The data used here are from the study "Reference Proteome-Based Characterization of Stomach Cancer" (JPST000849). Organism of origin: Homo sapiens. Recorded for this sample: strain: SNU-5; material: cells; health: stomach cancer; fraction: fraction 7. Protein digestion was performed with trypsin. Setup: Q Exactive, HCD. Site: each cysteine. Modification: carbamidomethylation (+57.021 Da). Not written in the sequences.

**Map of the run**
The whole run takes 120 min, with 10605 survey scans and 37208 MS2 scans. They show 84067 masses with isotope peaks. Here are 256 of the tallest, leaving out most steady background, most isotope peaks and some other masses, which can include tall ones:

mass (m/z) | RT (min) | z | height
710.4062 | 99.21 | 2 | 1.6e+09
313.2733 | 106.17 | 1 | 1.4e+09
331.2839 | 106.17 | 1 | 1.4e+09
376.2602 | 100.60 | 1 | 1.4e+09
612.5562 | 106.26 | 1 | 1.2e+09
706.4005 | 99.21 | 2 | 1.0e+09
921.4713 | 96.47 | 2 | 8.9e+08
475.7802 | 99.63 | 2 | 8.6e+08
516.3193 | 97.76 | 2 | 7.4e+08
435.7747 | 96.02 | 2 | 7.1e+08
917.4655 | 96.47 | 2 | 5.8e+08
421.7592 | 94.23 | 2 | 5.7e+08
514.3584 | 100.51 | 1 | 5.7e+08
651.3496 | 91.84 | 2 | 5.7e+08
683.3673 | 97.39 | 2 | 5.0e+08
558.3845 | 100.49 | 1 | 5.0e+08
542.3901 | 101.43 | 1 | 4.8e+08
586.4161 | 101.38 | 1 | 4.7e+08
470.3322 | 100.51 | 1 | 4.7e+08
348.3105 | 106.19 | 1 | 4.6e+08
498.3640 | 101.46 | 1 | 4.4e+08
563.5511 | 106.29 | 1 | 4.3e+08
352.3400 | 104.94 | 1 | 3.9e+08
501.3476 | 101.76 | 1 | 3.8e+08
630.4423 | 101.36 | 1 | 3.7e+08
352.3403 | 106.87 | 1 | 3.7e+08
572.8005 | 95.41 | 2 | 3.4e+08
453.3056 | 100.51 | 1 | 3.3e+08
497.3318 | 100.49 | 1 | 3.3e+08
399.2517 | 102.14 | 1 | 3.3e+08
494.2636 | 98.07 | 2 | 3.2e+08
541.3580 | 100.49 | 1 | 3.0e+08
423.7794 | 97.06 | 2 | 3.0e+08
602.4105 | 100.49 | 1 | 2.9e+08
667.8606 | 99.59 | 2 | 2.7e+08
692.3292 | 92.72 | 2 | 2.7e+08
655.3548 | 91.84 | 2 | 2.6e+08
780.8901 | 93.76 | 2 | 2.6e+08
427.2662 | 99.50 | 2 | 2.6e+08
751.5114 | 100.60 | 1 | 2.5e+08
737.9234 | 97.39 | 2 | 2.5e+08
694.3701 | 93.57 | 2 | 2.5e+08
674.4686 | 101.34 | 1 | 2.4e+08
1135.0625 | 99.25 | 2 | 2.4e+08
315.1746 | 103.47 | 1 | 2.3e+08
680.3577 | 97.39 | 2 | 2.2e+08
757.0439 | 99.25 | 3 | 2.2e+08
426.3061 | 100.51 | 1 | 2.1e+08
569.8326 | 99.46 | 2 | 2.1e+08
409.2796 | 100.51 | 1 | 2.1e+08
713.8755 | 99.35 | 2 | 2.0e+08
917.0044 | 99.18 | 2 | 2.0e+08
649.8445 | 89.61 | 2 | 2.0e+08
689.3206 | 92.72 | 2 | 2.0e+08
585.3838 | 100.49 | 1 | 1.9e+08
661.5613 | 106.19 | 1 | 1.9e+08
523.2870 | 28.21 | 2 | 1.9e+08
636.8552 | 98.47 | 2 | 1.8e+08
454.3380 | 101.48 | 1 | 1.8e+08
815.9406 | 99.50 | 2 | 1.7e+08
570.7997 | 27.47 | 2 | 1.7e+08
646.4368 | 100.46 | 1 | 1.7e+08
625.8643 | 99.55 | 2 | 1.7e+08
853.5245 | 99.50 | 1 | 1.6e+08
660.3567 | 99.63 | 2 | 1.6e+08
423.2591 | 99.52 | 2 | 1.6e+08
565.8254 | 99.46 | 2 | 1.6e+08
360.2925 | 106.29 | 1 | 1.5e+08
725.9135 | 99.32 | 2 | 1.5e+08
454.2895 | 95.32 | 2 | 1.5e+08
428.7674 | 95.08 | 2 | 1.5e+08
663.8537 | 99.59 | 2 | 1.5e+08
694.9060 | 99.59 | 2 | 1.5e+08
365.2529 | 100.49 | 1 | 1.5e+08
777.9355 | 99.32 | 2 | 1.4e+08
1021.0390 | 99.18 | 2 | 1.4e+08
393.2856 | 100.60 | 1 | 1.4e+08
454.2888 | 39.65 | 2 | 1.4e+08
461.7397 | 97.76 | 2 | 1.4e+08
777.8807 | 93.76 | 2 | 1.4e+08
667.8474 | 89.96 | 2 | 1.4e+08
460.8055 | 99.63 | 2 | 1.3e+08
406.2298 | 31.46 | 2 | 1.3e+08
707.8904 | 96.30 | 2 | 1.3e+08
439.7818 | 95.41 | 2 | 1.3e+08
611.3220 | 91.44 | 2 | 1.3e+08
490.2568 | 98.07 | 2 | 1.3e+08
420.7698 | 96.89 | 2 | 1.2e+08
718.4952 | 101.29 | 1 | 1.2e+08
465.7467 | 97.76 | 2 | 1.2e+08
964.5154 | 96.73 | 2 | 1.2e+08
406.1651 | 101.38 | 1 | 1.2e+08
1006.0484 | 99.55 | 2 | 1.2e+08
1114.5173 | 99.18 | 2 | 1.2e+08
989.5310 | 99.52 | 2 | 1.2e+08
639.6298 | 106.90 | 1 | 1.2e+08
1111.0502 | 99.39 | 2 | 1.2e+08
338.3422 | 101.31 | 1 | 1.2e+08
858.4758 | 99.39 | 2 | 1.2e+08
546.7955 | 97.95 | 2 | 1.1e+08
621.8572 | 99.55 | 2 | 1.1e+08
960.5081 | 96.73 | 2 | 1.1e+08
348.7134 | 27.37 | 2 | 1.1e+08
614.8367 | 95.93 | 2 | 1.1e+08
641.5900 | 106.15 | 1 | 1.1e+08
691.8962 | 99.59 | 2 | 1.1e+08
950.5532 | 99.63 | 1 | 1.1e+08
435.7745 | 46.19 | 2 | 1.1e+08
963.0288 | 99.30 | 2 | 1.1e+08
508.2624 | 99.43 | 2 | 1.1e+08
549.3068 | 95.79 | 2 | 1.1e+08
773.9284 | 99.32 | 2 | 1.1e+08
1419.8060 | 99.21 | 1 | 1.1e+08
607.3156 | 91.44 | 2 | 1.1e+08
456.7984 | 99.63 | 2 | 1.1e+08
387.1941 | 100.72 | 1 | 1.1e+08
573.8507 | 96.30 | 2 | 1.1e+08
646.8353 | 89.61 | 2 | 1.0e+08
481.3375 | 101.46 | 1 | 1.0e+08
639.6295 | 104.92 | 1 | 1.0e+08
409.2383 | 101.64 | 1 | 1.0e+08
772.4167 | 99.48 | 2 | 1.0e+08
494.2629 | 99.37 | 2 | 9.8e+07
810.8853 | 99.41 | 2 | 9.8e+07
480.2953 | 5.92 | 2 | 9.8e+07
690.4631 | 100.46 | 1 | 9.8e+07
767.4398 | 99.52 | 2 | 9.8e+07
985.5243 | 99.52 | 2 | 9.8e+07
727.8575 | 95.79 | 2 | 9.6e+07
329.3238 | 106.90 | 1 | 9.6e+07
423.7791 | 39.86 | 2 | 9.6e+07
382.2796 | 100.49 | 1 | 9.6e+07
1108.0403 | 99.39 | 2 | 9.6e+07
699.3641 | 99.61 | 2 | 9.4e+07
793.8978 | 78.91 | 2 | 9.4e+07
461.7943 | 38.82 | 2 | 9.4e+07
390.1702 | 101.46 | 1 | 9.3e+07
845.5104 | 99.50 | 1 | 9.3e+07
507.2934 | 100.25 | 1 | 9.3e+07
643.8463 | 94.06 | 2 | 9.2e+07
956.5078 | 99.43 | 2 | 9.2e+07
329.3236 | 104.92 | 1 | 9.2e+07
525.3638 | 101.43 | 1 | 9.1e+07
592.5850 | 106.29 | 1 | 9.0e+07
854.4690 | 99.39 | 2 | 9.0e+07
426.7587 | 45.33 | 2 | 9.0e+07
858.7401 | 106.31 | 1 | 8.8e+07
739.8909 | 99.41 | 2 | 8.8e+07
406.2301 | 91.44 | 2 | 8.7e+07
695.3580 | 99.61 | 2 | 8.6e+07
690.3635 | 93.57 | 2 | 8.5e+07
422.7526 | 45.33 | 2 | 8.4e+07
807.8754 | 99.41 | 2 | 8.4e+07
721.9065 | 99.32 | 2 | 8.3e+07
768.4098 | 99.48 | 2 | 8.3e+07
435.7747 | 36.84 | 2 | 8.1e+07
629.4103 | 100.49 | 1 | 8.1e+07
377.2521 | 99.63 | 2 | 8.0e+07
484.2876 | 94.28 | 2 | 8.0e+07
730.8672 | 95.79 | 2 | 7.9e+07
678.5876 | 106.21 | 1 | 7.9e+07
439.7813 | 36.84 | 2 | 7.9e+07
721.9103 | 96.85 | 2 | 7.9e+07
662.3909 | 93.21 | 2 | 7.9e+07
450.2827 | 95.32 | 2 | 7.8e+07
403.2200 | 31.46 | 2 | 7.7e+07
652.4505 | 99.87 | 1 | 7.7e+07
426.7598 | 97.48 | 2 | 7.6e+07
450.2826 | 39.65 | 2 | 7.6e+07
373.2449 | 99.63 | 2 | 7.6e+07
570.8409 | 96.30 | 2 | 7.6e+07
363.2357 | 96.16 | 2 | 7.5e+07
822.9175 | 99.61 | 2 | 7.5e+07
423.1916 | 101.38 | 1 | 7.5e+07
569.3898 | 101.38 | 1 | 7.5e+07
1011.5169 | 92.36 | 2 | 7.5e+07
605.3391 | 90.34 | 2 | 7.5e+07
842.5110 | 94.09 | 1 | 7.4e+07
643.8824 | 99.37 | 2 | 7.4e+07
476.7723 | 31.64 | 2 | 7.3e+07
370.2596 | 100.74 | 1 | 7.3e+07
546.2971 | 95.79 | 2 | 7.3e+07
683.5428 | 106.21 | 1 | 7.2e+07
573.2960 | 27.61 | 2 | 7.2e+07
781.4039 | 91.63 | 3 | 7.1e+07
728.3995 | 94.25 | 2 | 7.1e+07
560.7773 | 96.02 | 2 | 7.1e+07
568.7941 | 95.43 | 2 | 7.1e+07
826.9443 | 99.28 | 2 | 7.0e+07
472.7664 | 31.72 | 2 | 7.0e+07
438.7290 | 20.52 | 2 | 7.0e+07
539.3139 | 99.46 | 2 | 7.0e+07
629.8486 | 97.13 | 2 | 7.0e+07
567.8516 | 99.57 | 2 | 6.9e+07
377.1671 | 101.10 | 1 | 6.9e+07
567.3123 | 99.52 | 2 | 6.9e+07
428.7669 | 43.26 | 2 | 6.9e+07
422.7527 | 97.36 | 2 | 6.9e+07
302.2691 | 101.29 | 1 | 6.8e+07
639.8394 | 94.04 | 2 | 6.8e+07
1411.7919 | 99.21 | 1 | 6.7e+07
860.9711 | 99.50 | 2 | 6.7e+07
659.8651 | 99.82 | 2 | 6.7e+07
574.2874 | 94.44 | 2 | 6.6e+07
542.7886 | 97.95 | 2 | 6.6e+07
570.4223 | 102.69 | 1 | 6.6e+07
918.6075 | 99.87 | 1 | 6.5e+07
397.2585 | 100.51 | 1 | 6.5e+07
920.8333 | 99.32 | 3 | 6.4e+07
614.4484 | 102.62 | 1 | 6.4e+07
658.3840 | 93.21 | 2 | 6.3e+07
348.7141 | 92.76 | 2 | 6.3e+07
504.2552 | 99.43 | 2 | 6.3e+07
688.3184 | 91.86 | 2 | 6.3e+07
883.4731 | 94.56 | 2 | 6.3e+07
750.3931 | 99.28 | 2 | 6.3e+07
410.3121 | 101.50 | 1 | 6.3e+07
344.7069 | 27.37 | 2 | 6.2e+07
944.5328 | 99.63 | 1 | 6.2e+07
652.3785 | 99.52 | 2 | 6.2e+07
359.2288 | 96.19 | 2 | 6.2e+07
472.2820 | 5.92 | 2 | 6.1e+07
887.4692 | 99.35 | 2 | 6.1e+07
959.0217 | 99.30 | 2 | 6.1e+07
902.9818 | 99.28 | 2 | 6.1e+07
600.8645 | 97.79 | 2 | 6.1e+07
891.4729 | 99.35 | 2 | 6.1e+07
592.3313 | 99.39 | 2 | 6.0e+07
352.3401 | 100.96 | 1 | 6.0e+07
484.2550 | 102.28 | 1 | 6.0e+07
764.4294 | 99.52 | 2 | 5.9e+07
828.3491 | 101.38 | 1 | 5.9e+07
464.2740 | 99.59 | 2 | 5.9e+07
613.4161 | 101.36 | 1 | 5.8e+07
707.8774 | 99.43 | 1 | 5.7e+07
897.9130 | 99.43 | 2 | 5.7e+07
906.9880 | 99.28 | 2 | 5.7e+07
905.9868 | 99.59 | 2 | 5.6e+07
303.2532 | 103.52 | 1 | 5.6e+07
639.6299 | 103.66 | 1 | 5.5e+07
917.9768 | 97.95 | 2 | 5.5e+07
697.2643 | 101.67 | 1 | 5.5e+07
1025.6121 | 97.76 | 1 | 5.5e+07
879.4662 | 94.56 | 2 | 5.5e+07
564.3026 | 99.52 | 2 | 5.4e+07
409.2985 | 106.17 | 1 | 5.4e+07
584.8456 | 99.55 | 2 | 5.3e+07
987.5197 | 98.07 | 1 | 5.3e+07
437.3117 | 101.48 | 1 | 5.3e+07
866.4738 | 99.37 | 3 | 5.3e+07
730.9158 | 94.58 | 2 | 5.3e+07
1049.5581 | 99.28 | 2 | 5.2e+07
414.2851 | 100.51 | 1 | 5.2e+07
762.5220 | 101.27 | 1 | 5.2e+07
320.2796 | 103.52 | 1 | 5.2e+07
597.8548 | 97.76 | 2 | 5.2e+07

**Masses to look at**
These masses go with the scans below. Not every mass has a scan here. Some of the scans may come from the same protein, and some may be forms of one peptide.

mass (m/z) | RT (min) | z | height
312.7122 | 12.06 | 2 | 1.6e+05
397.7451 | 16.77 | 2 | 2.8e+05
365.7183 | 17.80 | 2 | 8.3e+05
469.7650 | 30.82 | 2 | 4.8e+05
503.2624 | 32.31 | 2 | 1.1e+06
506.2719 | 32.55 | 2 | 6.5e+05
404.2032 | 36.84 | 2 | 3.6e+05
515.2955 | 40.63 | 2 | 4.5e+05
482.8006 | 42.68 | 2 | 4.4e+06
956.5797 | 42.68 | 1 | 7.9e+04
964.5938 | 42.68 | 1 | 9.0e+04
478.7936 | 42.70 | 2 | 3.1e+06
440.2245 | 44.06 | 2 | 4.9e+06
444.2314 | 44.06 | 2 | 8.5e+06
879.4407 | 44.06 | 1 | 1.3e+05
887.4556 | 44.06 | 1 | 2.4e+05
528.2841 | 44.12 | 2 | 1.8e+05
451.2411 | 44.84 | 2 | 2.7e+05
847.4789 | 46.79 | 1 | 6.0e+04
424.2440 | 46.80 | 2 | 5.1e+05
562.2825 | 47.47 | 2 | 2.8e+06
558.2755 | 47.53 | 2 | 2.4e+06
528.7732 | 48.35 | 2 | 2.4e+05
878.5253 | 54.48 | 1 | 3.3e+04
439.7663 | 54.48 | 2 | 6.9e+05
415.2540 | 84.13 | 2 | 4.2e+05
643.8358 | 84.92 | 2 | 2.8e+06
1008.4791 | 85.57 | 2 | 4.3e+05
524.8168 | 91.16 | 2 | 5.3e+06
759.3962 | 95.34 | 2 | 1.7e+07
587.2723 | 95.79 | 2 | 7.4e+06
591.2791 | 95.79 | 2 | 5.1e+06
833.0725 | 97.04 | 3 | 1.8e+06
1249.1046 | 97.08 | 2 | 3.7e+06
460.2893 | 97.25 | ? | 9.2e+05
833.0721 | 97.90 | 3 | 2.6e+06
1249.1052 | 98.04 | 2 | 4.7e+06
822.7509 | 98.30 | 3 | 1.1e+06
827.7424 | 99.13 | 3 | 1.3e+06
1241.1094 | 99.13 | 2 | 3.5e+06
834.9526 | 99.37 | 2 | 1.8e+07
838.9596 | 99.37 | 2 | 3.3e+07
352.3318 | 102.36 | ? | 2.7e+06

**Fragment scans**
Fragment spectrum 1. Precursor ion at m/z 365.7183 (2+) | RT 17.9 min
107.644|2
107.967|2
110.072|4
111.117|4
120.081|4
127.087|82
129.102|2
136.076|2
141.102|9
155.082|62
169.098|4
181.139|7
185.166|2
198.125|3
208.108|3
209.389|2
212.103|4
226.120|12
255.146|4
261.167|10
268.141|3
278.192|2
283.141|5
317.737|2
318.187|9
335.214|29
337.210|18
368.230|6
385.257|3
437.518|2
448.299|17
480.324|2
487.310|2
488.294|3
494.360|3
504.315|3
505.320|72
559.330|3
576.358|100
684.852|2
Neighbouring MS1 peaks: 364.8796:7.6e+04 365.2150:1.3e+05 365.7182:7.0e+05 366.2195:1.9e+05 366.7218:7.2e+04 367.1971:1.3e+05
Call: GPAGLGPR[+6.0201]
Probability: 0.99
Alternative assignments: n/a
Assigned peaks: [(576.36, "y6"), (127.09, "a2"), (505.32, "y5"), (155.08, "b2"), (335.21, "y3"), (337.21, "y7^2+"), (448.30, "y4"), (226.12, "b3"), (261.17, "y2-17"), (318.19, "y3-17"), (141.10, "int(PA-28)"), (181.14, "y1"), (283.14, "b4"), (169.10, "int(PA)"), (255.15, "a4"), (208.11, "b3-18"), (488.29, "y5-17"), (198.13, "a3"), (559.33, "y6-17"), (278.19, "y2")]

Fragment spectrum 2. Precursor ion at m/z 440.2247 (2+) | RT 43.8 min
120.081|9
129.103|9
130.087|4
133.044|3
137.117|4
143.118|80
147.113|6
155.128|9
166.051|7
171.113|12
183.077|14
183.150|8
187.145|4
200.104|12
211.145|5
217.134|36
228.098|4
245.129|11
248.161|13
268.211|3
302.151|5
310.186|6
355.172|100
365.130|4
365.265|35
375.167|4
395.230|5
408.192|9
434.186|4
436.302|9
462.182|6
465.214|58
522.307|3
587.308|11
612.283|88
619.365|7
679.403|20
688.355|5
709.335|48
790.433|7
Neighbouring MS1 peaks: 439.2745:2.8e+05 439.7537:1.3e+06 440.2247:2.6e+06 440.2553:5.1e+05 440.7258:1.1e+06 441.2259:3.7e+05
Call: GLPFGCTK
Probability: 0.99
Alternative assignments: n/a
Assigned peaks: [(355.17, "y6^2+"), (612.28, "y5"), (143.12, "a2"), (465.21, "y4"), (709.34, "y6"), (217.13, "int(PF-28)"), (248.16, "y2"), (171.11, "b2"), (245.13, "int(PF)"), (120.08, "immonium F"), (129.10, "y1-18"), (408.19, "y3"), (183.15, "int(LP-28)"), (147.11, "y1"), (462.18, "int(PFGC)"), (302.15, "int(PFG)"), (211.15, "int(LP)"), (365.13, "int(FGC)"), (130.09, "y1-17"), (133.04, "immonium C(cam)")]

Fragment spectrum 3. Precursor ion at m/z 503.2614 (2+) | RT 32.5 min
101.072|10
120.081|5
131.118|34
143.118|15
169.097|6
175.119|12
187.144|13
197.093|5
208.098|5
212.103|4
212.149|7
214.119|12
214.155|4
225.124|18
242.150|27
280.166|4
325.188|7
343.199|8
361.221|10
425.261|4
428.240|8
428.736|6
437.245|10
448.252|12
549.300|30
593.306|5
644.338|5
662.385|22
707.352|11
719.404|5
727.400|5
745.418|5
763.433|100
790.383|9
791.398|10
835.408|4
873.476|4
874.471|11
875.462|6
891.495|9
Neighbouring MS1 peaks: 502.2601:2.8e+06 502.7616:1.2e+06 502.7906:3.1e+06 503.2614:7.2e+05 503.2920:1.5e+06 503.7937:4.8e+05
Call: GLQNTMSVR
Probability: 0.90
Alternative assignments: n/a
Assigned peaks: [(143.12, "a2"), (175.12, "y1"), (707.35, "y6"), (101.07, "immonium Q"), (361.22, "y3"), (593.31, "y5"), (835.41, "y7")]

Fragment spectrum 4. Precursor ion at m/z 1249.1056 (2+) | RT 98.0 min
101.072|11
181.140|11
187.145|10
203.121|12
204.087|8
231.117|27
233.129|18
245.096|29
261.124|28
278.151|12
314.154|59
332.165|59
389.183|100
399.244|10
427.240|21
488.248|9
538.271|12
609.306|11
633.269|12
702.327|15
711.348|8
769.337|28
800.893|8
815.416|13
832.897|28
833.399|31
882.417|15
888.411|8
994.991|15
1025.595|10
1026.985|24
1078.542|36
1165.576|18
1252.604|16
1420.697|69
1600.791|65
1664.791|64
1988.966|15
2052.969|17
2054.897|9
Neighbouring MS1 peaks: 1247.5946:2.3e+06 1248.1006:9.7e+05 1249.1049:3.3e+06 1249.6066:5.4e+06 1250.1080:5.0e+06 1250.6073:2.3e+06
Call: VMTIPYQPM[+15.9949]PASSPVICAGGQDR[+6.0201]
Probability: 0.99
Alternative assignments: n/a
Assigned peaks: [(389.18, "int(PYQ)"), (1420.70, "y14"), (1600.79, "y16-64"), (1664.79, "y16"), (314.15, "b3-18"), (332.17, "b3"), (1078.54, "y10"), (833.40, "y16^2+ isotope"), (245.10, "int(PM[+15.9949])"), (261.12, "int(PY)"), (769.34, "y7"), (832.90, "y16^2+"), (231.12, "b2"), (1026.99, "y19^2+"), (427.24, "b4-18"), (1165.58, "y11"), (233.13, "int(PY-28)"), (2052.97, "y19"), (1252.60, "y12"), (1988.97, "y19-64"), (882.42, "y8"), (994.99, "y19-64^2+"), (815.42, "b7-18"), (633.27, "int(PYQPM[+15.9949])"), (203.12, "a2"), (538.27, "y5"), (101.07, "immonium Q"), (181.14, "y1"), (609.31, "y6"), (888.41, "y17-17^2+"), (800.89, "y16-64^2+")]

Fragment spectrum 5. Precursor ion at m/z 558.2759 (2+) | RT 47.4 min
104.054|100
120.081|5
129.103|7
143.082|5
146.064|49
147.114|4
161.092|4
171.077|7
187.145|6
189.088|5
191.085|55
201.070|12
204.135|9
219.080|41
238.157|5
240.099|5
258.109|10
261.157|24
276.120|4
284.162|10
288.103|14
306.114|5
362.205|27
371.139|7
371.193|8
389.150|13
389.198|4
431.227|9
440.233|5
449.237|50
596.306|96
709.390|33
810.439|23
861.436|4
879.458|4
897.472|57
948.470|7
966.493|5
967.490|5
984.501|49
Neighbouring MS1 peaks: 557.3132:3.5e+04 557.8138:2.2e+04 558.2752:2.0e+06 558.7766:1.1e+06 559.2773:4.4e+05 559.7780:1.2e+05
Call: MSSTIFSTGGK
Probability: 0.99
Alternative assignments: n/a
Assigned peaks: [(104.05, "immonium M"), (596.31, "y6"), (897.47, "y9"), (191.09, "a2"), (449.24, "y5"), (984.50, "y10"), (219.08, "b2"), (709.39, "y7"), (362.21, "y4"), (261.16, "y3"), (810.44, "y8"), (288.10, "b3-18"), (389.15, "b4-18"), (201.07, "b2-18"), (258.11, "int(SST-18)"), (204.14, "y2"), (431.23, "y5-18"), (171.08, "int(ST-18)"), (129.10, "y1-18"), (120.08, "immonium F"), (967.49, "y10-18 isotope"), (189.09, "int(ST)"), (966.49, "y10-18"), (440.23, "y9-18^2+"), (306.11, "b3"), (161.09, "int(ST-28)"), (276.12, "int(SST)"), (879.46, "y9-18"), (147.11, "y1")]

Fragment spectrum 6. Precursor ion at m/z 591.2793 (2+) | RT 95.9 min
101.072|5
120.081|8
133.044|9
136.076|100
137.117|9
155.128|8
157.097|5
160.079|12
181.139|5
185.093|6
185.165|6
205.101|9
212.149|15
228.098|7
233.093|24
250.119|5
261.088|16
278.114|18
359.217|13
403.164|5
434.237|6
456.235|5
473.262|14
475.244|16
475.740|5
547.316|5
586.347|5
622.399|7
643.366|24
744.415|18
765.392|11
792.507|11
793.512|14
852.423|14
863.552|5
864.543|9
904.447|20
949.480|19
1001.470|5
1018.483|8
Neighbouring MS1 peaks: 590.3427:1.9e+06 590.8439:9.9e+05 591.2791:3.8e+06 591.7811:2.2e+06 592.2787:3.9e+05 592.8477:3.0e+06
Call: YNCTGLNFGK[+8.0142]
Probability: 0.99
Alternative assignments: n/a
Assigned peaks: [(136.08, "immonium Y"), (643.37, "y6"), (904.45, "y8"), (278.11, "b2"), (744.42, "y7"), (261.09, "b2-17"), (212.15, "y2"), (473.26, "y4"), (359.22, "y3"), (133.04, "immonium C(cam)"), (137.12, "y1-18"), (120.08, "immonium F"), (1018.48, "y9"), (155.13, "y1"), (586.35, "y5"), (456.24, "y4-17"), (250.12, "a2"), (1001.47, "y9-17")]

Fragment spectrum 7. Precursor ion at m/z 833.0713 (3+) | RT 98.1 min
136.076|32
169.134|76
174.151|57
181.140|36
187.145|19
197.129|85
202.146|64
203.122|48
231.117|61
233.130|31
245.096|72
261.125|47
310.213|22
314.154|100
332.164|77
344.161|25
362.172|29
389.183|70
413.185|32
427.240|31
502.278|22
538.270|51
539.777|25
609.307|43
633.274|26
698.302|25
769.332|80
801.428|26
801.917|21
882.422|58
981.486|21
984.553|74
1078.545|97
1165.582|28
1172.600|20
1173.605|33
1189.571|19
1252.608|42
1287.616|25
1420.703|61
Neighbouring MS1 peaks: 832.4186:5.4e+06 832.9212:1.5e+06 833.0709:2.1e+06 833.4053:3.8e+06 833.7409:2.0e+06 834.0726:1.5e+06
Same neutral mass as scan 4, in a different charge state and at about the same time. Recurring here: that scan's y5, y6, y7, y8, y10, y11, y12 and y14.
Call: VMTIPYQPM[+15.9949]PASSPVICAGGQDR[+6.0201]
Probability: 0.99
Alternative assignments: n/a
Assigned peaks: [(314.15, "b3-18"), (1078.55, "y10"), (197.13, "int(PV)"), (769.33, "y7"), (332.16, "b3"), (169.13, "int(PV-28)"), (245.10, "int(PM[+15.9949])"), (389.18, "int(PYQ)"), (231.12, "b2"), (1420.70, "y14"), (882.42, "y8"), (538.27, "y5"), (203.12, "a2"), (261.13, "y5-17^2+"), (609.31, "y6"), (1252.61, "y12"), (181.14, "y1"), (136.08, "immonium Y"), (413.19, "int(PM[+15.9949]PA)"), (427.24, "b4-18"), (1165.58, "y11"), (633.27, "int(PYQPM[+15.9949])"), (539.78, "y10^2+"), (310.21, "int(PVI)"), (981.49, "y9")]

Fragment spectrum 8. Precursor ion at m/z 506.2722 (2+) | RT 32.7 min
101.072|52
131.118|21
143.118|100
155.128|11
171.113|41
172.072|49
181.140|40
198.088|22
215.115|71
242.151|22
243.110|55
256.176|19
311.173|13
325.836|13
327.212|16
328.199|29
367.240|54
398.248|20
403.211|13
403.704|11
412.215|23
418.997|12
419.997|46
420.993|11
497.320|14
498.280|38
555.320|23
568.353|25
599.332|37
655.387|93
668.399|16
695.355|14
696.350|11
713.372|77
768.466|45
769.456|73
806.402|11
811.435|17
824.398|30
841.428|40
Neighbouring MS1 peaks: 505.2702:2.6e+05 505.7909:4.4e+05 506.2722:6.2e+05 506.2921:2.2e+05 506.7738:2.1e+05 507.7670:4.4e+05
Compared with scan 3, the neutral mass is about 6.02 Da heavier. Shifted by that mass: scan 3's y1 to 181.14, y3 to 367.24, y5 to 599.33, y6 to 713.37, y7 to 841.43.
Call: GLQNTMSVR[+6.0201]
Probability: 0.99
Alternative assignments: n/a
Assigned peaks: [(143.12, "a2"), (713.37, "y6"), (367.24, "y3"), (101.07, "immonium Q"), (171.11, "b2"), (841.43, "y7"), (181.14, "y1"), (498.28, "y4"), (599.33, "y5"), (824.40, "y7-17"), (412.22, "y7-18^2+"), (695.36, "y6-18"), (696.35, "y6-17")]

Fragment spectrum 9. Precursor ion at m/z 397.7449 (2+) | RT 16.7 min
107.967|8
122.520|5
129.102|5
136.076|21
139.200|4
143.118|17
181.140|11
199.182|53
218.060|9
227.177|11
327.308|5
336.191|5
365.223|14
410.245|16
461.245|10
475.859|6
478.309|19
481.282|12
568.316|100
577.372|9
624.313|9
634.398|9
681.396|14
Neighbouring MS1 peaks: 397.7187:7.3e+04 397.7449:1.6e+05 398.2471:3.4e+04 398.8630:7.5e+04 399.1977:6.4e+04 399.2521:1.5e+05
Call: LLSAGATR[+6.0201]
Probability: 0.99
Alternative assignments: n/a
Assigned peaks: [(568.32, "y6"), (199.18, "a2"), (410.25, "y4"), (681.40, "y7"), (481.28, "y5"), (227.18, "b2"), (181.14, "y1")]

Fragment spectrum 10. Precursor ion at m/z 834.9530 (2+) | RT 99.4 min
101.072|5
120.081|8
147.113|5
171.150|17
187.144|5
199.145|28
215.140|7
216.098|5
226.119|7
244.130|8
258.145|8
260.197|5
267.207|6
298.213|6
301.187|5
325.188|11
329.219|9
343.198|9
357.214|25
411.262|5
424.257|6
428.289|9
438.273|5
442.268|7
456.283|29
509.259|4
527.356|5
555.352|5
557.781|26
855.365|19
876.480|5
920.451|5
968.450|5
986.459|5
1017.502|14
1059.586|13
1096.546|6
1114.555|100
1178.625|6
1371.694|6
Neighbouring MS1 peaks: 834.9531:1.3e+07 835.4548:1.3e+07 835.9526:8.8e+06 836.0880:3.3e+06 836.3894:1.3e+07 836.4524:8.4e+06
Call: VVVSGLPPSGSWQDLK
Probability: 0.99
Alternative assignments: n/a
Assigned peaks: [(1114.56, "y10"), (199.15, "b2"), (557.78, "y10^2+"), (357.21, "y3-18"), (171.15, "a2"), (1017.50, "y9"), (343.20, "int(VVSG)"), (258.15, "int(SGL)"), (244.13, "int(VSG)"), (442.27, "b5"), (226.12, "int(VSG-18)"), (298.21, "b3"), (1096.55, "y10-18"), (424.26, "b5-18"), (1371.69, "y13"), (147.11, "y1"), (555.35, "b6"), (101.07, "immonium Q"), (527.36, "a6"), (920.45, "y8"), (260.20, "y2"), (509.26, "y9^2+")]

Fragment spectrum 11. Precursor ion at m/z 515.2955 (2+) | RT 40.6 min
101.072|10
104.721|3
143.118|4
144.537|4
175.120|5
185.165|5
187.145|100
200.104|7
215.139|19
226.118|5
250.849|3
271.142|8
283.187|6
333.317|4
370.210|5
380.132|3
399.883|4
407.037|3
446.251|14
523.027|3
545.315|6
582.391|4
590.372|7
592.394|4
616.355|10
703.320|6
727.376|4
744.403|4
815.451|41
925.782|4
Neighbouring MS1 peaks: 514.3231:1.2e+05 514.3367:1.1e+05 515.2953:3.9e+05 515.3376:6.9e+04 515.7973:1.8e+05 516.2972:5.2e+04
Call: TIAQAVYGAK[+8.0142]
Probability: 0.99
Alternative assignments: n/a
Assigned peaks: [(187.15, "a2"), (815.45, "y8"), (215.14, "b2"), (446.25, "y4"), (616.36, "y6"), (101.07, "immonium Q"), (271.14, "int(AQA)"), (200.10, "int(AQ)"), (545.32, "y5"), (283.19, "y3"), (370.21, "int(AQAV)"), (727.38, "y7-17"), (744.40, "y7")]

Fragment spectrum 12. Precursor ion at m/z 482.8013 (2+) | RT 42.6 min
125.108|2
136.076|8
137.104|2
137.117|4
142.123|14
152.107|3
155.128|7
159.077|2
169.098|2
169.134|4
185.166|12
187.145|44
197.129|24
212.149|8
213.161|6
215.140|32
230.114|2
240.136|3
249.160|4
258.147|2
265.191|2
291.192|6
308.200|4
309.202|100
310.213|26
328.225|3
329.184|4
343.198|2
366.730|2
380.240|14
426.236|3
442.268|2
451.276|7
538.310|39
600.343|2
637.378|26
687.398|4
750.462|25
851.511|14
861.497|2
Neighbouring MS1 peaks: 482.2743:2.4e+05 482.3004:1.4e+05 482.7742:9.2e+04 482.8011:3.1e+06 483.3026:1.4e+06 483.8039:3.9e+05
Call: ITLVSAAPGK[+8.0142]
Probability: 0.99
Alternative assignments: n/a
Assigned peaks: [(309.20, "y3"), (187.15, "a2"), (538.31, "y6"), (215.14, "b2"), (637.38, "y7"), (310.21, "b3-18"), (750.46, "y8"), (197.13, "b2-18"), (851.51, "y9"), (380.24, "y4"), (185.17, "int(LV-28)"), (212.15, "y2"), (155.13, "y1"), (451.28, "y5"), (291.19, "y3-18"), (213.16, "int(LV)"), (137.12, "y1-18"), (329.18, "int(VSAA)"), (328.23, "b3"), (240.14, "int(AAP)"), (230.11, "int(SAA)"), (159.08, "int(SA)"), (169.10, "int(AP)"), (258.15, "int(VSA)"), (366.73, "y8-18^2+")]

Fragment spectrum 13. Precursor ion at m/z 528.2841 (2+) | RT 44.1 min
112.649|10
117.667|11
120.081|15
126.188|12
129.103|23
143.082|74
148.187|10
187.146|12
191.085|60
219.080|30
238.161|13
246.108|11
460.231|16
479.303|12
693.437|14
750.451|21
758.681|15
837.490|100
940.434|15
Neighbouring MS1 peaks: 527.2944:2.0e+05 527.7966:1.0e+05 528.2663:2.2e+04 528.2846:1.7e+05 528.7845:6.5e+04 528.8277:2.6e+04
Call: SMSGTIQLGR[+6.0201]
Probability: 0.99
Alternative assignments: n/a
Assigned peaks: [(837.49, "y8"), (191.09, "a2"), (219.08, "b2"), (750.45, "y7"), (693.44, "y6"), (238.16, "y2"), (479.30, "y4"), (246.11, "int(SGT)")]

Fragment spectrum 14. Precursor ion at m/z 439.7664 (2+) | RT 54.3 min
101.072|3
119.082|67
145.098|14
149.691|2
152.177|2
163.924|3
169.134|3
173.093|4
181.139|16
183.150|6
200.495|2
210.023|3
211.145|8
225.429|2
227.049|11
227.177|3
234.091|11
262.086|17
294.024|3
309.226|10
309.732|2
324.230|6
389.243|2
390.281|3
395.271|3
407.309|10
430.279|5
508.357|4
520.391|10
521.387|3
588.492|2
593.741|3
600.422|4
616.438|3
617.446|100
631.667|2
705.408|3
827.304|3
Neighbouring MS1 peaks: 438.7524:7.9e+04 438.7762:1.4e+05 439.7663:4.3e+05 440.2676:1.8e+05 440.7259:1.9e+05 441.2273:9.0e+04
Call: TCPLLLR[+6.0201]
Probability: 0.99
Alternative assignments: n/a
Assigned peaks: [(617.45, "y5"), (262.09, "b2"), (181.14, "y1"), (234.09, "a2"), (407.31, "y3"), (309.23, "y5^2+"), (520.39, "y4"), (211.15, "int(PL)"), (183.15, "int(PL-28)"), (324.23, "int(PLL)"), (600.42, "y5-17"), (390.28, "y3-17"), (227.18, "int(LL)"), (389.24, "y6^2+")]

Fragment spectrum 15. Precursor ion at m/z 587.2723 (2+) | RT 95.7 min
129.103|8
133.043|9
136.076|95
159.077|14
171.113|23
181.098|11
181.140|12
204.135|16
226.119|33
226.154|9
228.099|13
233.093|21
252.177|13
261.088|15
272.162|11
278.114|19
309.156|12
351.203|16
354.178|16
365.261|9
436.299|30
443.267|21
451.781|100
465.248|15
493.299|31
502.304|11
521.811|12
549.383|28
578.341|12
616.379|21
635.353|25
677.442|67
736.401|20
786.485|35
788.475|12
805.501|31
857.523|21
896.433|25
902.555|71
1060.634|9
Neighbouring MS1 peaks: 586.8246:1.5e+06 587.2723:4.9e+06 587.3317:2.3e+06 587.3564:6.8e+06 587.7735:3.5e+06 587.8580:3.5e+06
Compared with scan 6, the neutral mass is about 8.01 Da lighter. Recurring here: scan 6's b2. Shifted by that mass: scan 6's y2 to 204.14, y3 to 351.20, y4 to 465.25, y6 to 635.35, y7 to 736.40.
Call: YNCTGLNFGK
Probability: 0.99
Alternative assignments: n/a
Assigned peaks: [(136.08, "immonium Y"), (635.35, "y6"), (896.43, "y8"), (736.40, "y7"), (278.11, "b2"), (351.20, "y3"), (204.14, "y2"), (465.25, "y4"), (261.09, "b2-17"), (272.16, "int(TGL)"), (133.04, "immonium C(cam)"), (129.10, "y1-18")]

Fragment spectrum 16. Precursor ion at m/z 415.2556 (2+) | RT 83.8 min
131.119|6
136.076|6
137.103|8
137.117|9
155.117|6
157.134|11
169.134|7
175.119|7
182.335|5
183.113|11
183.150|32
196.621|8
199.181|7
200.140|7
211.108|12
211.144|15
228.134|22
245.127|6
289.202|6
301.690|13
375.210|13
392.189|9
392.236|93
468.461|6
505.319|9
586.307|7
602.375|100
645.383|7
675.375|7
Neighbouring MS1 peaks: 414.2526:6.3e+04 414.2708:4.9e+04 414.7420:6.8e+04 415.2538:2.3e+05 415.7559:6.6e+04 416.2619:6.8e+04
Call: INPLPGGR[+6.0201]
Probability: 0.45
Alternative assignments: n/a
Assigned peaks: [(602.38, "y6"), (392.24, "y4"), (183.15, "int(PL-28)"), (228.13, "b2"), (211.14, "int(PL)"), (301.69, "y6^2+"), (375.21, "y4-17"), (211.11, "b2-17"), (505.32, "y5"), (196.62, "y4^2+"), (200.14, "a2")]

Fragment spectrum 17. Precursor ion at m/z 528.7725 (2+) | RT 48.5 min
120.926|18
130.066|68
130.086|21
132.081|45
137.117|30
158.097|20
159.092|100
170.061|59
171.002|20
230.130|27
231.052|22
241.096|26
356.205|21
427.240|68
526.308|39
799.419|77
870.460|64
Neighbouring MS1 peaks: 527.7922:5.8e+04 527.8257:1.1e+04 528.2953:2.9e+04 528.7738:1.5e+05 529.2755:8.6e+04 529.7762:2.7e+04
Call: WACLVAGGSK[+8.0142]
Probability: 0.99
Alternative assignments: n/a
Assigned peaks: [(159.09, "immonium W"), (799.42, "y8"), (427.24, "y5"), (870.46, "y9"), (526.31, "y6"), (137.12, "y1-18"), (230.13, "a2"), (356.21, "y4")]

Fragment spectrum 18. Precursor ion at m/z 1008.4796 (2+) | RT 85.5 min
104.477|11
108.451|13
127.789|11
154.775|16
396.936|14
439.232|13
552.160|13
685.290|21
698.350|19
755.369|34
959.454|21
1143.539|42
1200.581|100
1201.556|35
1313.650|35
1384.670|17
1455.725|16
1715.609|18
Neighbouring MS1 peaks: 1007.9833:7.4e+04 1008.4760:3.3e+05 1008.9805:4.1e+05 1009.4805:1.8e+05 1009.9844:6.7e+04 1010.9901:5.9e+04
Call: ASGSGGGSAALGPSGFGPSGGSGTK[+8.0142]
Probability: 0.90
Alternative assignments: n/a
Assigned peaks: [(1200.58, "y14"), (1143.54, "y13"), (1313.65, "y15"), (755.37, "y9"), (959.45, "y11"), (685.29, "b10-18"), (698.35, "y8"), (1384.67, "y16"), (1455.73, "y17"), (439.23, "y5-18")]

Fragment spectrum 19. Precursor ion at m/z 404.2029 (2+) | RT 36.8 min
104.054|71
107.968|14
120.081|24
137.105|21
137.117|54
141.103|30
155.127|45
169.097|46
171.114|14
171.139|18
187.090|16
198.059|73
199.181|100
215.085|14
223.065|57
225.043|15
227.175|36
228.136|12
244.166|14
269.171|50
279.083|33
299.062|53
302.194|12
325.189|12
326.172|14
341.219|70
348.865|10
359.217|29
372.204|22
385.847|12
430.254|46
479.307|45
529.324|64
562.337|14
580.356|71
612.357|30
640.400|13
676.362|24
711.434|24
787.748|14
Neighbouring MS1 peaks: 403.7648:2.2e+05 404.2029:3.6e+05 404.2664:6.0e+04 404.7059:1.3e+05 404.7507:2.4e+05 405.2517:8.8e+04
Call: MM[+15.9949]VAGFK[+8.0142]
Probability: 0.80
Alternative assignments: M[+15.9949]MVAGFK[+8.0142] (prob. 0.20)
Assigned peaks, assuming the first: [(104.05, "immonium M"), (529.32, "y5"), (137.12, "y1-18"), (430.25, "y4"), (155.13, "y1"), (279.08, "b2"), (612.36, "y6-64"), (359.22, "y3"), (676.36, "y6"), (120.08, "immonium F"), (372.20, "parent-64^2+"), (215.09, "b2-64"), (228.14, "int(VAG)"), (302.19, "y2")]

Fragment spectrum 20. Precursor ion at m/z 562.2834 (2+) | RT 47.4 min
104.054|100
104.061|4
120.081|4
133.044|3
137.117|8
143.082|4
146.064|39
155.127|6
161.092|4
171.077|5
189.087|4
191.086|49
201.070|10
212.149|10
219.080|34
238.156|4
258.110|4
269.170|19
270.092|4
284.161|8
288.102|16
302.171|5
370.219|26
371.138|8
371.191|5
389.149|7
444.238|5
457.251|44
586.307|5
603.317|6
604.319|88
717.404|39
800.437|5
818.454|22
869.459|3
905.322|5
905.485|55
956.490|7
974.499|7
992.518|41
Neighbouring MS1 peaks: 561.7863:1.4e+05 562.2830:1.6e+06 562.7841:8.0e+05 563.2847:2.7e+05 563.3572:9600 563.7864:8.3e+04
Relative to scan 5, the neutral mass is about 8.02 Da heavier. Shared peaks include that scan's b2. Shifted by that mass: scan 5's y1 to 155.13, y2 to 212.15, y3 to 269.17, y4 to 370.22, y5 to 457.25.
Call: MSSTIFSTGGK[+8.0142]
Probability: 0.99
Alternative assignments: n/a
Assigned peaks: [(104.05, "immonium M"), (604.32, "y6"), (905.49, "y9"), (191.09, "a2"), (457.25, "y5"), (992.52, "y10"), (717.40, "y7"), (219.08, "b2"), (370.22, "y4"), (818.45, "y8"), (269.17, "y3"), (288.10, "b3-18"), (201.07, "b2-18"), (212.15, "y2"), (137.12, "y1-18"), (284.16, "int(STI-18)"), (389.15, "b4-18"), (974.50, "y10-18"), (155.13, "y1"), (444.24, "y9-18^2+"), (586.31, "y6-18"), (171.08, "int(ST-18)"), (800.44, "y8-18"), (302.17, "int(STI)"), (189.09, "int(ST)"), (120.08, "immonium F"), (161.09, "int(ST-28)")]

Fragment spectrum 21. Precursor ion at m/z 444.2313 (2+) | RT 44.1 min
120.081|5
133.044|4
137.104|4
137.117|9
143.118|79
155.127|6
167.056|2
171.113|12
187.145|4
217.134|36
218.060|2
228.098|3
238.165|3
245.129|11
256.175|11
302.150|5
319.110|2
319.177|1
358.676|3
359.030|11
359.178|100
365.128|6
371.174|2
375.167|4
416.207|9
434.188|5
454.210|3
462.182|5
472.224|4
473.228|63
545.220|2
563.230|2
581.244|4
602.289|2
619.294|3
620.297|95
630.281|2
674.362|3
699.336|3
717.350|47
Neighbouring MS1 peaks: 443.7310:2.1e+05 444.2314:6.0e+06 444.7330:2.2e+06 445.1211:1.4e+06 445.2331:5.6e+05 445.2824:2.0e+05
Compared with scan 2, this peptide measures about 8.01 Da heavier. Recurring here: that scan's b2. Shifted by that mass: scan 2's y1 to 155.13, y2 to 256.18, y3 to 416.21, y4 to 473.23, y5 to 620.30.
Call: GLPFGCTK[+8.0142]
Probability: 0.99
Alternative assignments: n/a
Assigned peaks: [(359.18, "y6^2+"), (620.30, "y5"), (143.12, "a2"), (473.23, "y4"), (717.35, "y6"), (217.13, "int(PF-28)"), (171.11, "b2"), (256.18, "y2"), (245.13, "int(PF)"), (137.12, "y1-18"), (416.21, "y3"), (155.13, "y1"), (365.13, "int(FGC)"), (302.15, "int(PFG)"), (120.08, "immonium F"), (462.18, "int(PFGC)"), (133.04, "immonium C(cam)"), (238.17, "y2-18"), (699.34, "y6-18"), (218.06, "int(GC)"), (602.29, "y5-18"), (563.23, "int(PFGCT)"), (319.11, "int(GCT)")]

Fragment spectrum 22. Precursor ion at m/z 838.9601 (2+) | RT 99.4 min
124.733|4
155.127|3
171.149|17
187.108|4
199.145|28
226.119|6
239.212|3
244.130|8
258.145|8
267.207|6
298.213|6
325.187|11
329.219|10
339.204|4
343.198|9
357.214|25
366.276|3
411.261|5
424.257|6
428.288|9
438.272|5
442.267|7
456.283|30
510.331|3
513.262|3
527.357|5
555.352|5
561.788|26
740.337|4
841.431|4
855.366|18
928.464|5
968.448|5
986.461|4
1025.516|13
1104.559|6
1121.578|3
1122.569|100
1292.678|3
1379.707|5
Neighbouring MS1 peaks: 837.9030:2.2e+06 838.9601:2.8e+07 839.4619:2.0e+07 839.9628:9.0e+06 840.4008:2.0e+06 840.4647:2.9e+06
Against scan 10, the neutral mass is about 8.01 Da heavier. Recurring here: scan 10's b2, b3, b5 and b6. Shifted by that mass, divided by the ion's charge: scan 10's y1 to 155.13, y8 to 928.46, y9 to 1025.52, y9^2+ to 513.26, y10 to 1122.57.
Call: VVVSGLPPSGSWQDLK[+8.0142]
Probability: 0.99
Alternative assignments: n/a
Assigned peaks: [(1122.57, "y10"), (199.15, "b2"), (561.79, "y10^2+"), (357.21, "int(VSGL)"), (171.15, "a2"), (1025.52, "y9"), (343.20, "int(VVSG)"), (258.15, "int(SGL)"), (244.13, "int(VSG)"), (442.27, "b5"), (226.12, "int(VSG-18)"), (1104.56, "y10-18"), (298.21, "b3"), (424.26, "b5-18"), (555.35, "b6"), (527.36, "a6"), (928.46, "y8"), (1379.71, "y13"), (187.11, "int(VS)"), (841.43, "y7"), (155.13, "y1"), (1292.68, "y12"), (513.26, "y9^2+")]

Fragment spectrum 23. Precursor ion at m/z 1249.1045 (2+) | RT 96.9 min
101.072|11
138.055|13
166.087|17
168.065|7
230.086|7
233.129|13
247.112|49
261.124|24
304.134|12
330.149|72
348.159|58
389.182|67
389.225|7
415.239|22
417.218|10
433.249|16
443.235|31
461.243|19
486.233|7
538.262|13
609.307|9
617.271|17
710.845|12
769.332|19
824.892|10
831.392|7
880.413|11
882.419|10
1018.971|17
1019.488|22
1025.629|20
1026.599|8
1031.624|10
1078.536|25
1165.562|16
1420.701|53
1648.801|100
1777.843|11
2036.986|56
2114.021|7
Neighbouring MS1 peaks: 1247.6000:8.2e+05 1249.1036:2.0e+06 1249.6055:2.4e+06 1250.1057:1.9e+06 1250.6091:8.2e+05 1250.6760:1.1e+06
Same precursor as scan 4. A modification may sit on another residue here, which would move the fragments between the two sites. The peaks in common include that scan's y5, y6, y7, y8, y10, y11 and y14.
Call: VM[+15.9949]TIPYQPMPASSPVICAGGQDR[+6.0201]
Probability: 0.99
Alternative assignments: n/a
Assigned peaks: [(1648.80, "y16"), (330.15, "b3-18"), (389.18, "int(PYQ)"), (348.16, "b3"), (2036.99, "y19"), (1420.70, "y14"), (247.11, "b2"), (443.24, "b4-18"), (1078.54, "y10"), (261.12, "int(PY)"), (769.33, "y7"), (461.24, "b4"), (1018.97, "y19^2+"), (617.27, "int(PYQPM)"), (433.25, "a4"), (1165.56, "y11"), (538.26, "y5"), (233.13, "int(PY-28)"), (710.85, "y14^2+"), (880.41, "y17-17^2+"), (101.07, "immonium Q"), (882.42, "y8"), (824.89, "y16^2+"), (609.31, "y6"), (831.39, "b7-18"), (486.23, "int(PYQP)")]

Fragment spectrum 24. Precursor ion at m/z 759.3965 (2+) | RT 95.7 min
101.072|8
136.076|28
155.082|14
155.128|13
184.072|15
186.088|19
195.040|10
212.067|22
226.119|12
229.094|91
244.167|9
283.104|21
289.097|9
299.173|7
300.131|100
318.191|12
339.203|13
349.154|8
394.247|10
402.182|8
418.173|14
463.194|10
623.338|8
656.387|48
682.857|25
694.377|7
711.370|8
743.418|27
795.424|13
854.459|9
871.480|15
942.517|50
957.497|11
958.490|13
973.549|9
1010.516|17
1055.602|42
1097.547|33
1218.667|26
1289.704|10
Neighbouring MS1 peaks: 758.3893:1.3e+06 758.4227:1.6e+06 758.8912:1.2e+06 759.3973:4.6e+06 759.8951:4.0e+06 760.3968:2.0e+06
Call: NNAYLAQSPQLYK[+8.0142]
Probability: 0.99
Alternative assignments: n/a
Assigned peaks: [(300.13, "b3"), (229.09, "b2"), (942.52, "y8"), (656.39, "y5"), (1055.60, "y9"), (136.08, "immonium Y"), (743.42, "y6"), (1218.67, "y10"), (212.07, "b2-17"), (283.10, "b3-17"), (186.09, "int(NA)"), (871.48, "y7"), (339.20, "int(PQL)"), (155.13, "y1"), (318.19, "y2"), (226.12, "int(PQ)"), (463.19, "b4"), (1289.70, "y11"), (854.46, "y7-17"), (349.15, "int(NAY)"), (101.07, "immonium Q")]

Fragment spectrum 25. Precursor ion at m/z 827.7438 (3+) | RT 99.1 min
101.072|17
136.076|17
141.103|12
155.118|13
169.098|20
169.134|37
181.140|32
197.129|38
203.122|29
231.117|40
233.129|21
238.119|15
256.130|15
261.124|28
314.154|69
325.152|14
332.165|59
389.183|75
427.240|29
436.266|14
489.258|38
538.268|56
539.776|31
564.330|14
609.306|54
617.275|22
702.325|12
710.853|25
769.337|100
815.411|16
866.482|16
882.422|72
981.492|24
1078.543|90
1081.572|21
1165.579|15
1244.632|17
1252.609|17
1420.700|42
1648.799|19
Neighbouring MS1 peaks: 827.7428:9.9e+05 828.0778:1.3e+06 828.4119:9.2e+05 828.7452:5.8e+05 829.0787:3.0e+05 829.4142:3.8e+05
Against scan 7, this peptide measures about 15.98 Da lighter. Shared peaks include scan 7's y7, y8, y9, y10, y10^2+, y11, y12 and y14.
Call: VMTIPYQPMPASSPVICAGGQDR[+6.0201]
Probability: 0.99
Alternative assignments: n/a
Assigned peaks: [(769.34, "y7"), (1078.54, "y10"), (389.18, "int(PYQ)"), (882.42, "y8"), (314.15, "b3-18"), (332.17, "b3"), (538.27, "y5"), (609.31, "y6"), (1420.70, "y14"), (231.12, "b2"), (197.13, "int(PV)"), (169.13, "int(PV-28)"), (181.14, "y1"), (539.78, "y10^2+"), (203.12, "a2"), (427.24, "b4-18"), (261.12, "y5-17^2+"), (710.85, "y14^2+"), (981.49, "y9"), (617.28, "int(PYQPM)"), (169.10, "int(PA)"), (1648.80, "y16"), (1252.61, "y12"), (101.07, "immonium Q"), (136.08, "immonium Y"), (815.41, "b7-18"), (1165.58, "y11"), (256.13, "int(PAS)"), (238.12, "int(PAS-18)"), (141.10, "int(PA-28)")]

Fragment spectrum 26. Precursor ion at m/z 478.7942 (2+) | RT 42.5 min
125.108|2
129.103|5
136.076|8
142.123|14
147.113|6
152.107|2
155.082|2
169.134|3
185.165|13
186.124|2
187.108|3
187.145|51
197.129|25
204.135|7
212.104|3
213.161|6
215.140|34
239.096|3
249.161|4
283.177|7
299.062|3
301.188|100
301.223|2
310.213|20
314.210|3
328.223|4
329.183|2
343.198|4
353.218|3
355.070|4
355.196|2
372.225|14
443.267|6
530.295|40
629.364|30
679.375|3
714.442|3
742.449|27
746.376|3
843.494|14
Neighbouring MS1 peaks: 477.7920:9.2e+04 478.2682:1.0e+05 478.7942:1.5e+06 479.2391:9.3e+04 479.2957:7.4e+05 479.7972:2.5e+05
Against scan 12, this peptide measures about 8.01 Da lighter. Shared peaks include scan 12's b2 and b3. Shifted by that mass: scan 12's y1 to 147.11, y2 to 204.14, y3 to 301.19, y4 to 372.23, y5 to 443.27.
Call: ITLVSAAPGK
Probability: 0.99
Alternative assignments: n/a
Assigned peaks: [(301.19, "y3"), (187.15, "a2"), (530.30, "y6"), (215.14, "b2"), (629.36, "y7"), (742.45, "y8"), (197.13, "b2-18"), (310.21, "b3-18"), (372.23, "y4"), (843.49, "y9"), (185.17, "int(LV-28)"), (204.14, "y2"), (283.18, "y3-18"), (213.16, "int(LV)"), (443.27, "y5"), (147.11, "y1"), (129.10, "y1-18"), (328.22, "b3"), (314.21, "int(TLV)"), (187.11, "y2-17"), (329.18, "int(VSAA)"), (355.20, "y4-17"), (155.08, "int(PG)"), (186.12, "y2-18")]

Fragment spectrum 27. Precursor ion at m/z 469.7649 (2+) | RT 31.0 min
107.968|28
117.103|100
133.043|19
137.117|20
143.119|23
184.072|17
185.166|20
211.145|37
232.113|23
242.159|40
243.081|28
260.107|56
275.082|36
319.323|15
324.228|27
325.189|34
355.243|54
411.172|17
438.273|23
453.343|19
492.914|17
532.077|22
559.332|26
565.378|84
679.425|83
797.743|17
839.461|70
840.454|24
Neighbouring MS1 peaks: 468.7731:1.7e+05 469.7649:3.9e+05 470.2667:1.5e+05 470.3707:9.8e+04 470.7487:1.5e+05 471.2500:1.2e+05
Call: VCNPIISK[+8.0142]
Probability: 0.99
Alternative assignments: n/a
Assigned peaks: [(565.38, "y5"), (679.43, "y6"), (839.46, "y7"), (260.11, "b2"), (355.24, "y3"), (242.16, "y2"), (211.15, "int(PI)"), (275.08, "int(CN)"), (325.19, "int(NPI)"), (324.23, "int(PII)"), (438.27, "int(NPII)"), (232.11, "a2"), (137.12, "y1-18"), (133.04, "immonium C(cam)")]

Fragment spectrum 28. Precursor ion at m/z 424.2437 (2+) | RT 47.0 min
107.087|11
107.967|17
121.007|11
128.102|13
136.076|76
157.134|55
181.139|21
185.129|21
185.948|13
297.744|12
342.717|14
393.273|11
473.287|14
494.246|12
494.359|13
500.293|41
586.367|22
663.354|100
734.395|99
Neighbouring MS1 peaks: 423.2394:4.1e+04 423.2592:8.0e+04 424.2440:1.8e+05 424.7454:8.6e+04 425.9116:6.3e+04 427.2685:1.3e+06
Call: IAYTFAR[+6.0201]
Probability: 0.98
Alternative assignments: n/a
Assigned peaks: [(663.35, "y5"), (734.40, "y6"), (136.08, "immonium Y"), (157.13, "a2"), (500.29, "y4"), (185.13, "b2"), (181.14, "y1")]

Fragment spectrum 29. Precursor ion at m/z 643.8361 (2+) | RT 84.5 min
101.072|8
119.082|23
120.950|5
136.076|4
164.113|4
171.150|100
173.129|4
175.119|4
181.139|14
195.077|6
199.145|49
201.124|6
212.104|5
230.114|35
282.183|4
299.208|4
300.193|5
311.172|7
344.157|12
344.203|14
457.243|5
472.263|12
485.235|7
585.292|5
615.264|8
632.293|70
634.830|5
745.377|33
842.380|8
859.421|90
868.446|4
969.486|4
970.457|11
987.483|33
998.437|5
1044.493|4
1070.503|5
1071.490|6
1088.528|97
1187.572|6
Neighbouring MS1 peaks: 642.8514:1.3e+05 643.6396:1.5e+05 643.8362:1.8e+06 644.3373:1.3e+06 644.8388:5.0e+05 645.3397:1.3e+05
Call: VVTQNICQYR[+6.0201]
Probability: 0.99
Alternative assignments: n/a
Assigned peaks: [(171.15, "a2"), (1088.53, "y8"), (859.42, "y6"), (632.29, "y4"), (199.15, "b2"), (230.11, "int(TQ)"), (745.38, "y5"), (987.48, "y7"), (181.14, "y1"), (344.20, "y2"), (344.16, "int(TQN)"), (472.26, "y3"), (970.46, "y7-17"), (615.26, "y4-17"), (101.07, "immonium Q"), (201.12, "int(VT)"), (457.24, "int(TQNI)"), (300.19, "b3"), (634.83, "parent-18^2+"), (212.10, "int(TQ-18)"), (585.29, "y9-18^2+"), (282.18, "b3-18"), (136.08, "immonium Y"), (164.11, "y1-17"), (173.13, "int(VT-28)")]

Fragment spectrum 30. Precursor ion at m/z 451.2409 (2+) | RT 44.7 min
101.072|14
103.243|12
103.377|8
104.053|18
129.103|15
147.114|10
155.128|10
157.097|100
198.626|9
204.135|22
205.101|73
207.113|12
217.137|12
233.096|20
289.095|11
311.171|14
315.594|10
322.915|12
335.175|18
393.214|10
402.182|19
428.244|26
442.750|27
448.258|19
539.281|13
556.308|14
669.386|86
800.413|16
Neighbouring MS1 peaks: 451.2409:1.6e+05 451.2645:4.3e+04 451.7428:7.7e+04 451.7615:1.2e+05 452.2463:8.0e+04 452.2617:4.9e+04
Call: TMLQCLK[+8.0142]
Probability: 0.99
Alternative assignments: n/a
Assigned peaks: [(669.39, "y5"), (205.10, "a2"), (428.24, "y3"), (233.10, "b2"), (402.18, "int(LQC)"), (104.05, "immonium M"), (556.31, "y4"), (101.07, "immonium Q"), (539.28, "y4-17"), (155.13, "y1")]

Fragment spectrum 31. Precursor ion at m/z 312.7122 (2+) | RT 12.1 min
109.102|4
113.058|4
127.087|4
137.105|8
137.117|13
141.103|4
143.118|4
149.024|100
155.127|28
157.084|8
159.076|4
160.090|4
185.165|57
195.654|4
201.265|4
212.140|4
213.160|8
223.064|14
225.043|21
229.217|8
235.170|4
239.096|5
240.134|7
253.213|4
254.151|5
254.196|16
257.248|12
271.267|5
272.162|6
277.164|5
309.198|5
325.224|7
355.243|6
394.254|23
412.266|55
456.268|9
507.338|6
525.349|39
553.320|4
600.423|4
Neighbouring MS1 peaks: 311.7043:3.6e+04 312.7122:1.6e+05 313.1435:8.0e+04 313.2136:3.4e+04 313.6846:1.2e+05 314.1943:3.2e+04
Call: unassigned

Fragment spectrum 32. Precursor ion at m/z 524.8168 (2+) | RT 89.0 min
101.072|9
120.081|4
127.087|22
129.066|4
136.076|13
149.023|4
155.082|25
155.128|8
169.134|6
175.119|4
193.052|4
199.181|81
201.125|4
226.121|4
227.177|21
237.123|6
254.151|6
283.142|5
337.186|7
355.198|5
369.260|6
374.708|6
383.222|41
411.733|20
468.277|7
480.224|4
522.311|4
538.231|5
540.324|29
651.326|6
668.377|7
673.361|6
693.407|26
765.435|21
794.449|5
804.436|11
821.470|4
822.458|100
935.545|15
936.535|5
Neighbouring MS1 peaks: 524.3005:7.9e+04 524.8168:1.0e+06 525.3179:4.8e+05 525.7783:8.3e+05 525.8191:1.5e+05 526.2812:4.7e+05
Call: ILGPQGNTIK[+8.0142]
Probability: 0.99
Alternative assignments: n/a
Assigned peaks: [(822.46, "y8"), (199.18, "a2"), (383.22, "y7^2+"), (540.32, "y5"), (155.08, "int(GP)"), (127.09, "int(GP-28)"), (227.18, "b2"), (765.44, "y7"), (411.73, "y8^2+"), (935.55, "y9"), (101.07, "immonium Q"), (155.13, "y1"), (668.38, "y6"), (468.28, "y9^2+"), (374.71, "y7-17^2+"), (369.26, "y3"), (283.14, "int(GPQ)"), (226.12, "int(PQ)"), (522.31, "y5-18")]

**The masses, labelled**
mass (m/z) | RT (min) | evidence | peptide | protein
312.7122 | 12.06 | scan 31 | unassigned | -
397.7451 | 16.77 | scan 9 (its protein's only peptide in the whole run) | LLSAGATR[+6.0201] | PRPS1 (or a close relative) (rests on one peptide)
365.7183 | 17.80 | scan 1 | GPAGLGPR[+6.0201] | EIF4G1
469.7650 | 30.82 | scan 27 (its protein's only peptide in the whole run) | VCNPIISK[+8.0142] | HSPA2 (rests on one peptide)
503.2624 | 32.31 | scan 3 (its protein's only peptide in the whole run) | GLQNTMSVR | WDR36 (rests on one peptide)
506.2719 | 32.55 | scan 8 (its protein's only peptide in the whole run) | GLQNTMSVR[+6.0201] | WDR36 (rests on one peptide)
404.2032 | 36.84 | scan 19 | MM[+15.9949]VAGFK[+8.0142] (site uncertain) | HNRNPU
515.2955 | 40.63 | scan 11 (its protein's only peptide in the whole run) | TIAQAVYGAK[+8.0142] | MTHFD1L (rests on one peptide)
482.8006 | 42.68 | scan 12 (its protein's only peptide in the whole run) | ITLVSAAPGK[+8.0142] | ACOT13 (rests on one peptide)
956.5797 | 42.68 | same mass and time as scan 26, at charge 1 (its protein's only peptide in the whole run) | ITLVSAAPGK | ACOT13 (rests on one peptide)
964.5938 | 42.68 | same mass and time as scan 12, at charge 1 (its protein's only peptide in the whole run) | ITLVSAAPGK[+8.0142] | ACOT13 (rests on one peptide)
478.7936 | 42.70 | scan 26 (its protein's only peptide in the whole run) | ITLVSAAPGK | ACOT13 (rests on one peptide)
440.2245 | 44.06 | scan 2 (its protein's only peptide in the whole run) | GLPFGCTK | HNRNPF (rests on one peptide)
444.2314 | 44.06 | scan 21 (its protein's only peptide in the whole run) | GLPFGCTK[+8.0142] | HNRNPF (rests on one peptide)
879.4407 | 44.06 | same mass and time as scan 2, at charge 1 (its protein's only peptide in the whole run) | GLPFGCTK | HNRNPF (rests on one peptide)
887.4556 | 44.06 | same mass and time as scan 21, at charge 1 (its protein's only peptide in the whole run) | GLPFGCTK[+8.0142] | HNRNPF (rests on one peptide)
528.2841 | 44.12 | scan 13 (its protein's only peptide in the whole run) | SMSGTIQLGR[+6.0201] | BNIP1 (rests on one peptide)
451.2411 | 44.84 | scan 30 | TMLQCLK[+8.0142] | GLG1
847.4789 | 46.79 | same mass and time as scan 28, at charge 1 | IAYTFAR[+6.0201] | LONP1
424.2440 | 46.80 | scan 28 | IAYTFAR[+6.0201] | LONP1
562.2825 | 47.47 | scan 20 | MSSTIFSTGGK[+8.0142] | PAK2
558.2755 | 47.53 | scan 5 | MSSTIFSTGGK | PAK2
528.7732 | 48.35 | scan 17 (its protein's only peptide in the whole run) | WACLVAGGSK[+8.0142] | ADGRE5 (rests on one peptide)
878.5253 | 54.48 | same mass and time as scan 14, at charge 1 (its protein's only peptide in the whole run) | TCPLLLR[+6.0201] | SAP18 (rests on one peptide)
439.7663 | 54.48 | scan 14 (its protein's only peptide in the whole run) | TCPLLLR[+6.0201] | SAP18 (rests on one peptide)
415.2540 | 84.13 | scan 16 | INPLPGGR[+6.0201] (only a guess) | CCAR2, if the peptide is right
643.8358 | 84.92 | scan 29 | VVTQNICQYR[+6.0201] | CCAR2
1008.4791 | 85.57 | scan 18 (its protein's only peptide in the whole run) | ASGSGGGSAALGPSGFGPSGGSGTK[+8.0142] | BRD2 (rests on one peptide)
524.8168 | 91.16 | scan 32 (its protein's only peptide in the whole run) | ILGPQGNTIK[+8.0142] | KHDRBS1 (rests on one peptide)
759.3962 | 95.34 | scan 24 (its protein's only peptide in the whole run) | NNAYLAQSPQLYK[+8.0142] | DARS1 (rests on one peptide)
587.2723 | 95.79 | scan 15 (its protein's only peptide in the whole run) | YNCTGLNFGK | TMX2 (rests on one peptide)
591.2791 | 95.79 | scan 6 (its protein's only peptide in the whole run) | YNCTGLNFGK[+8.0142] | TMX2 (rests on one peptide)
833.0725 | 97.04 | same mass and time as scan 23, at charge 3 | VM[+15.9949]TIPYQPMPASSPVICAGGQDR[+6.0201] | PCBP1
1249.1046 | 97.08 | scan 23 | VM[+15.9949]TIPYQPMPASSPVICAGGQDR[+6.0201] | PCBP1
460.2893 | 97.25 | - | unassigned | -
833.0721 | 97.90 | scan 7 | VMTIPYQPM[+15.9949]PASSPVICAGGQDR[+6.0201] | PCBP1
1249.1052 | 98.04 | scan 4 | VMTIPYQPM[+15.9949]PASSPVICAGGQDR[+6.0201] | PCBP1
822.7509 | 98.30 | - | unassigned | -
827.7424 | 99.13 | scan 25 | VMTIPYQPMPASSPVICAGGQDR[+6.0201] | PCBP1
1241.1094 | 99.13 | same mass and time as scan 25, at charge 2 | VMTIPYQPMPASSPVICAGGQDR[+6.0201] | PCBP1
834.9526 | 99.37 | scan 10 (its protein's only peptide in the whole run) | VVVSGLPPSGSWQDLK | SRSF1 (rests on one peptide)
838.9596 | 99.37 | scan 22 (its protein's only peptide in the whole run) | VVVSGLPPSGSWQDLK[+8.0142] | SRSF1 (rests on one peptide)
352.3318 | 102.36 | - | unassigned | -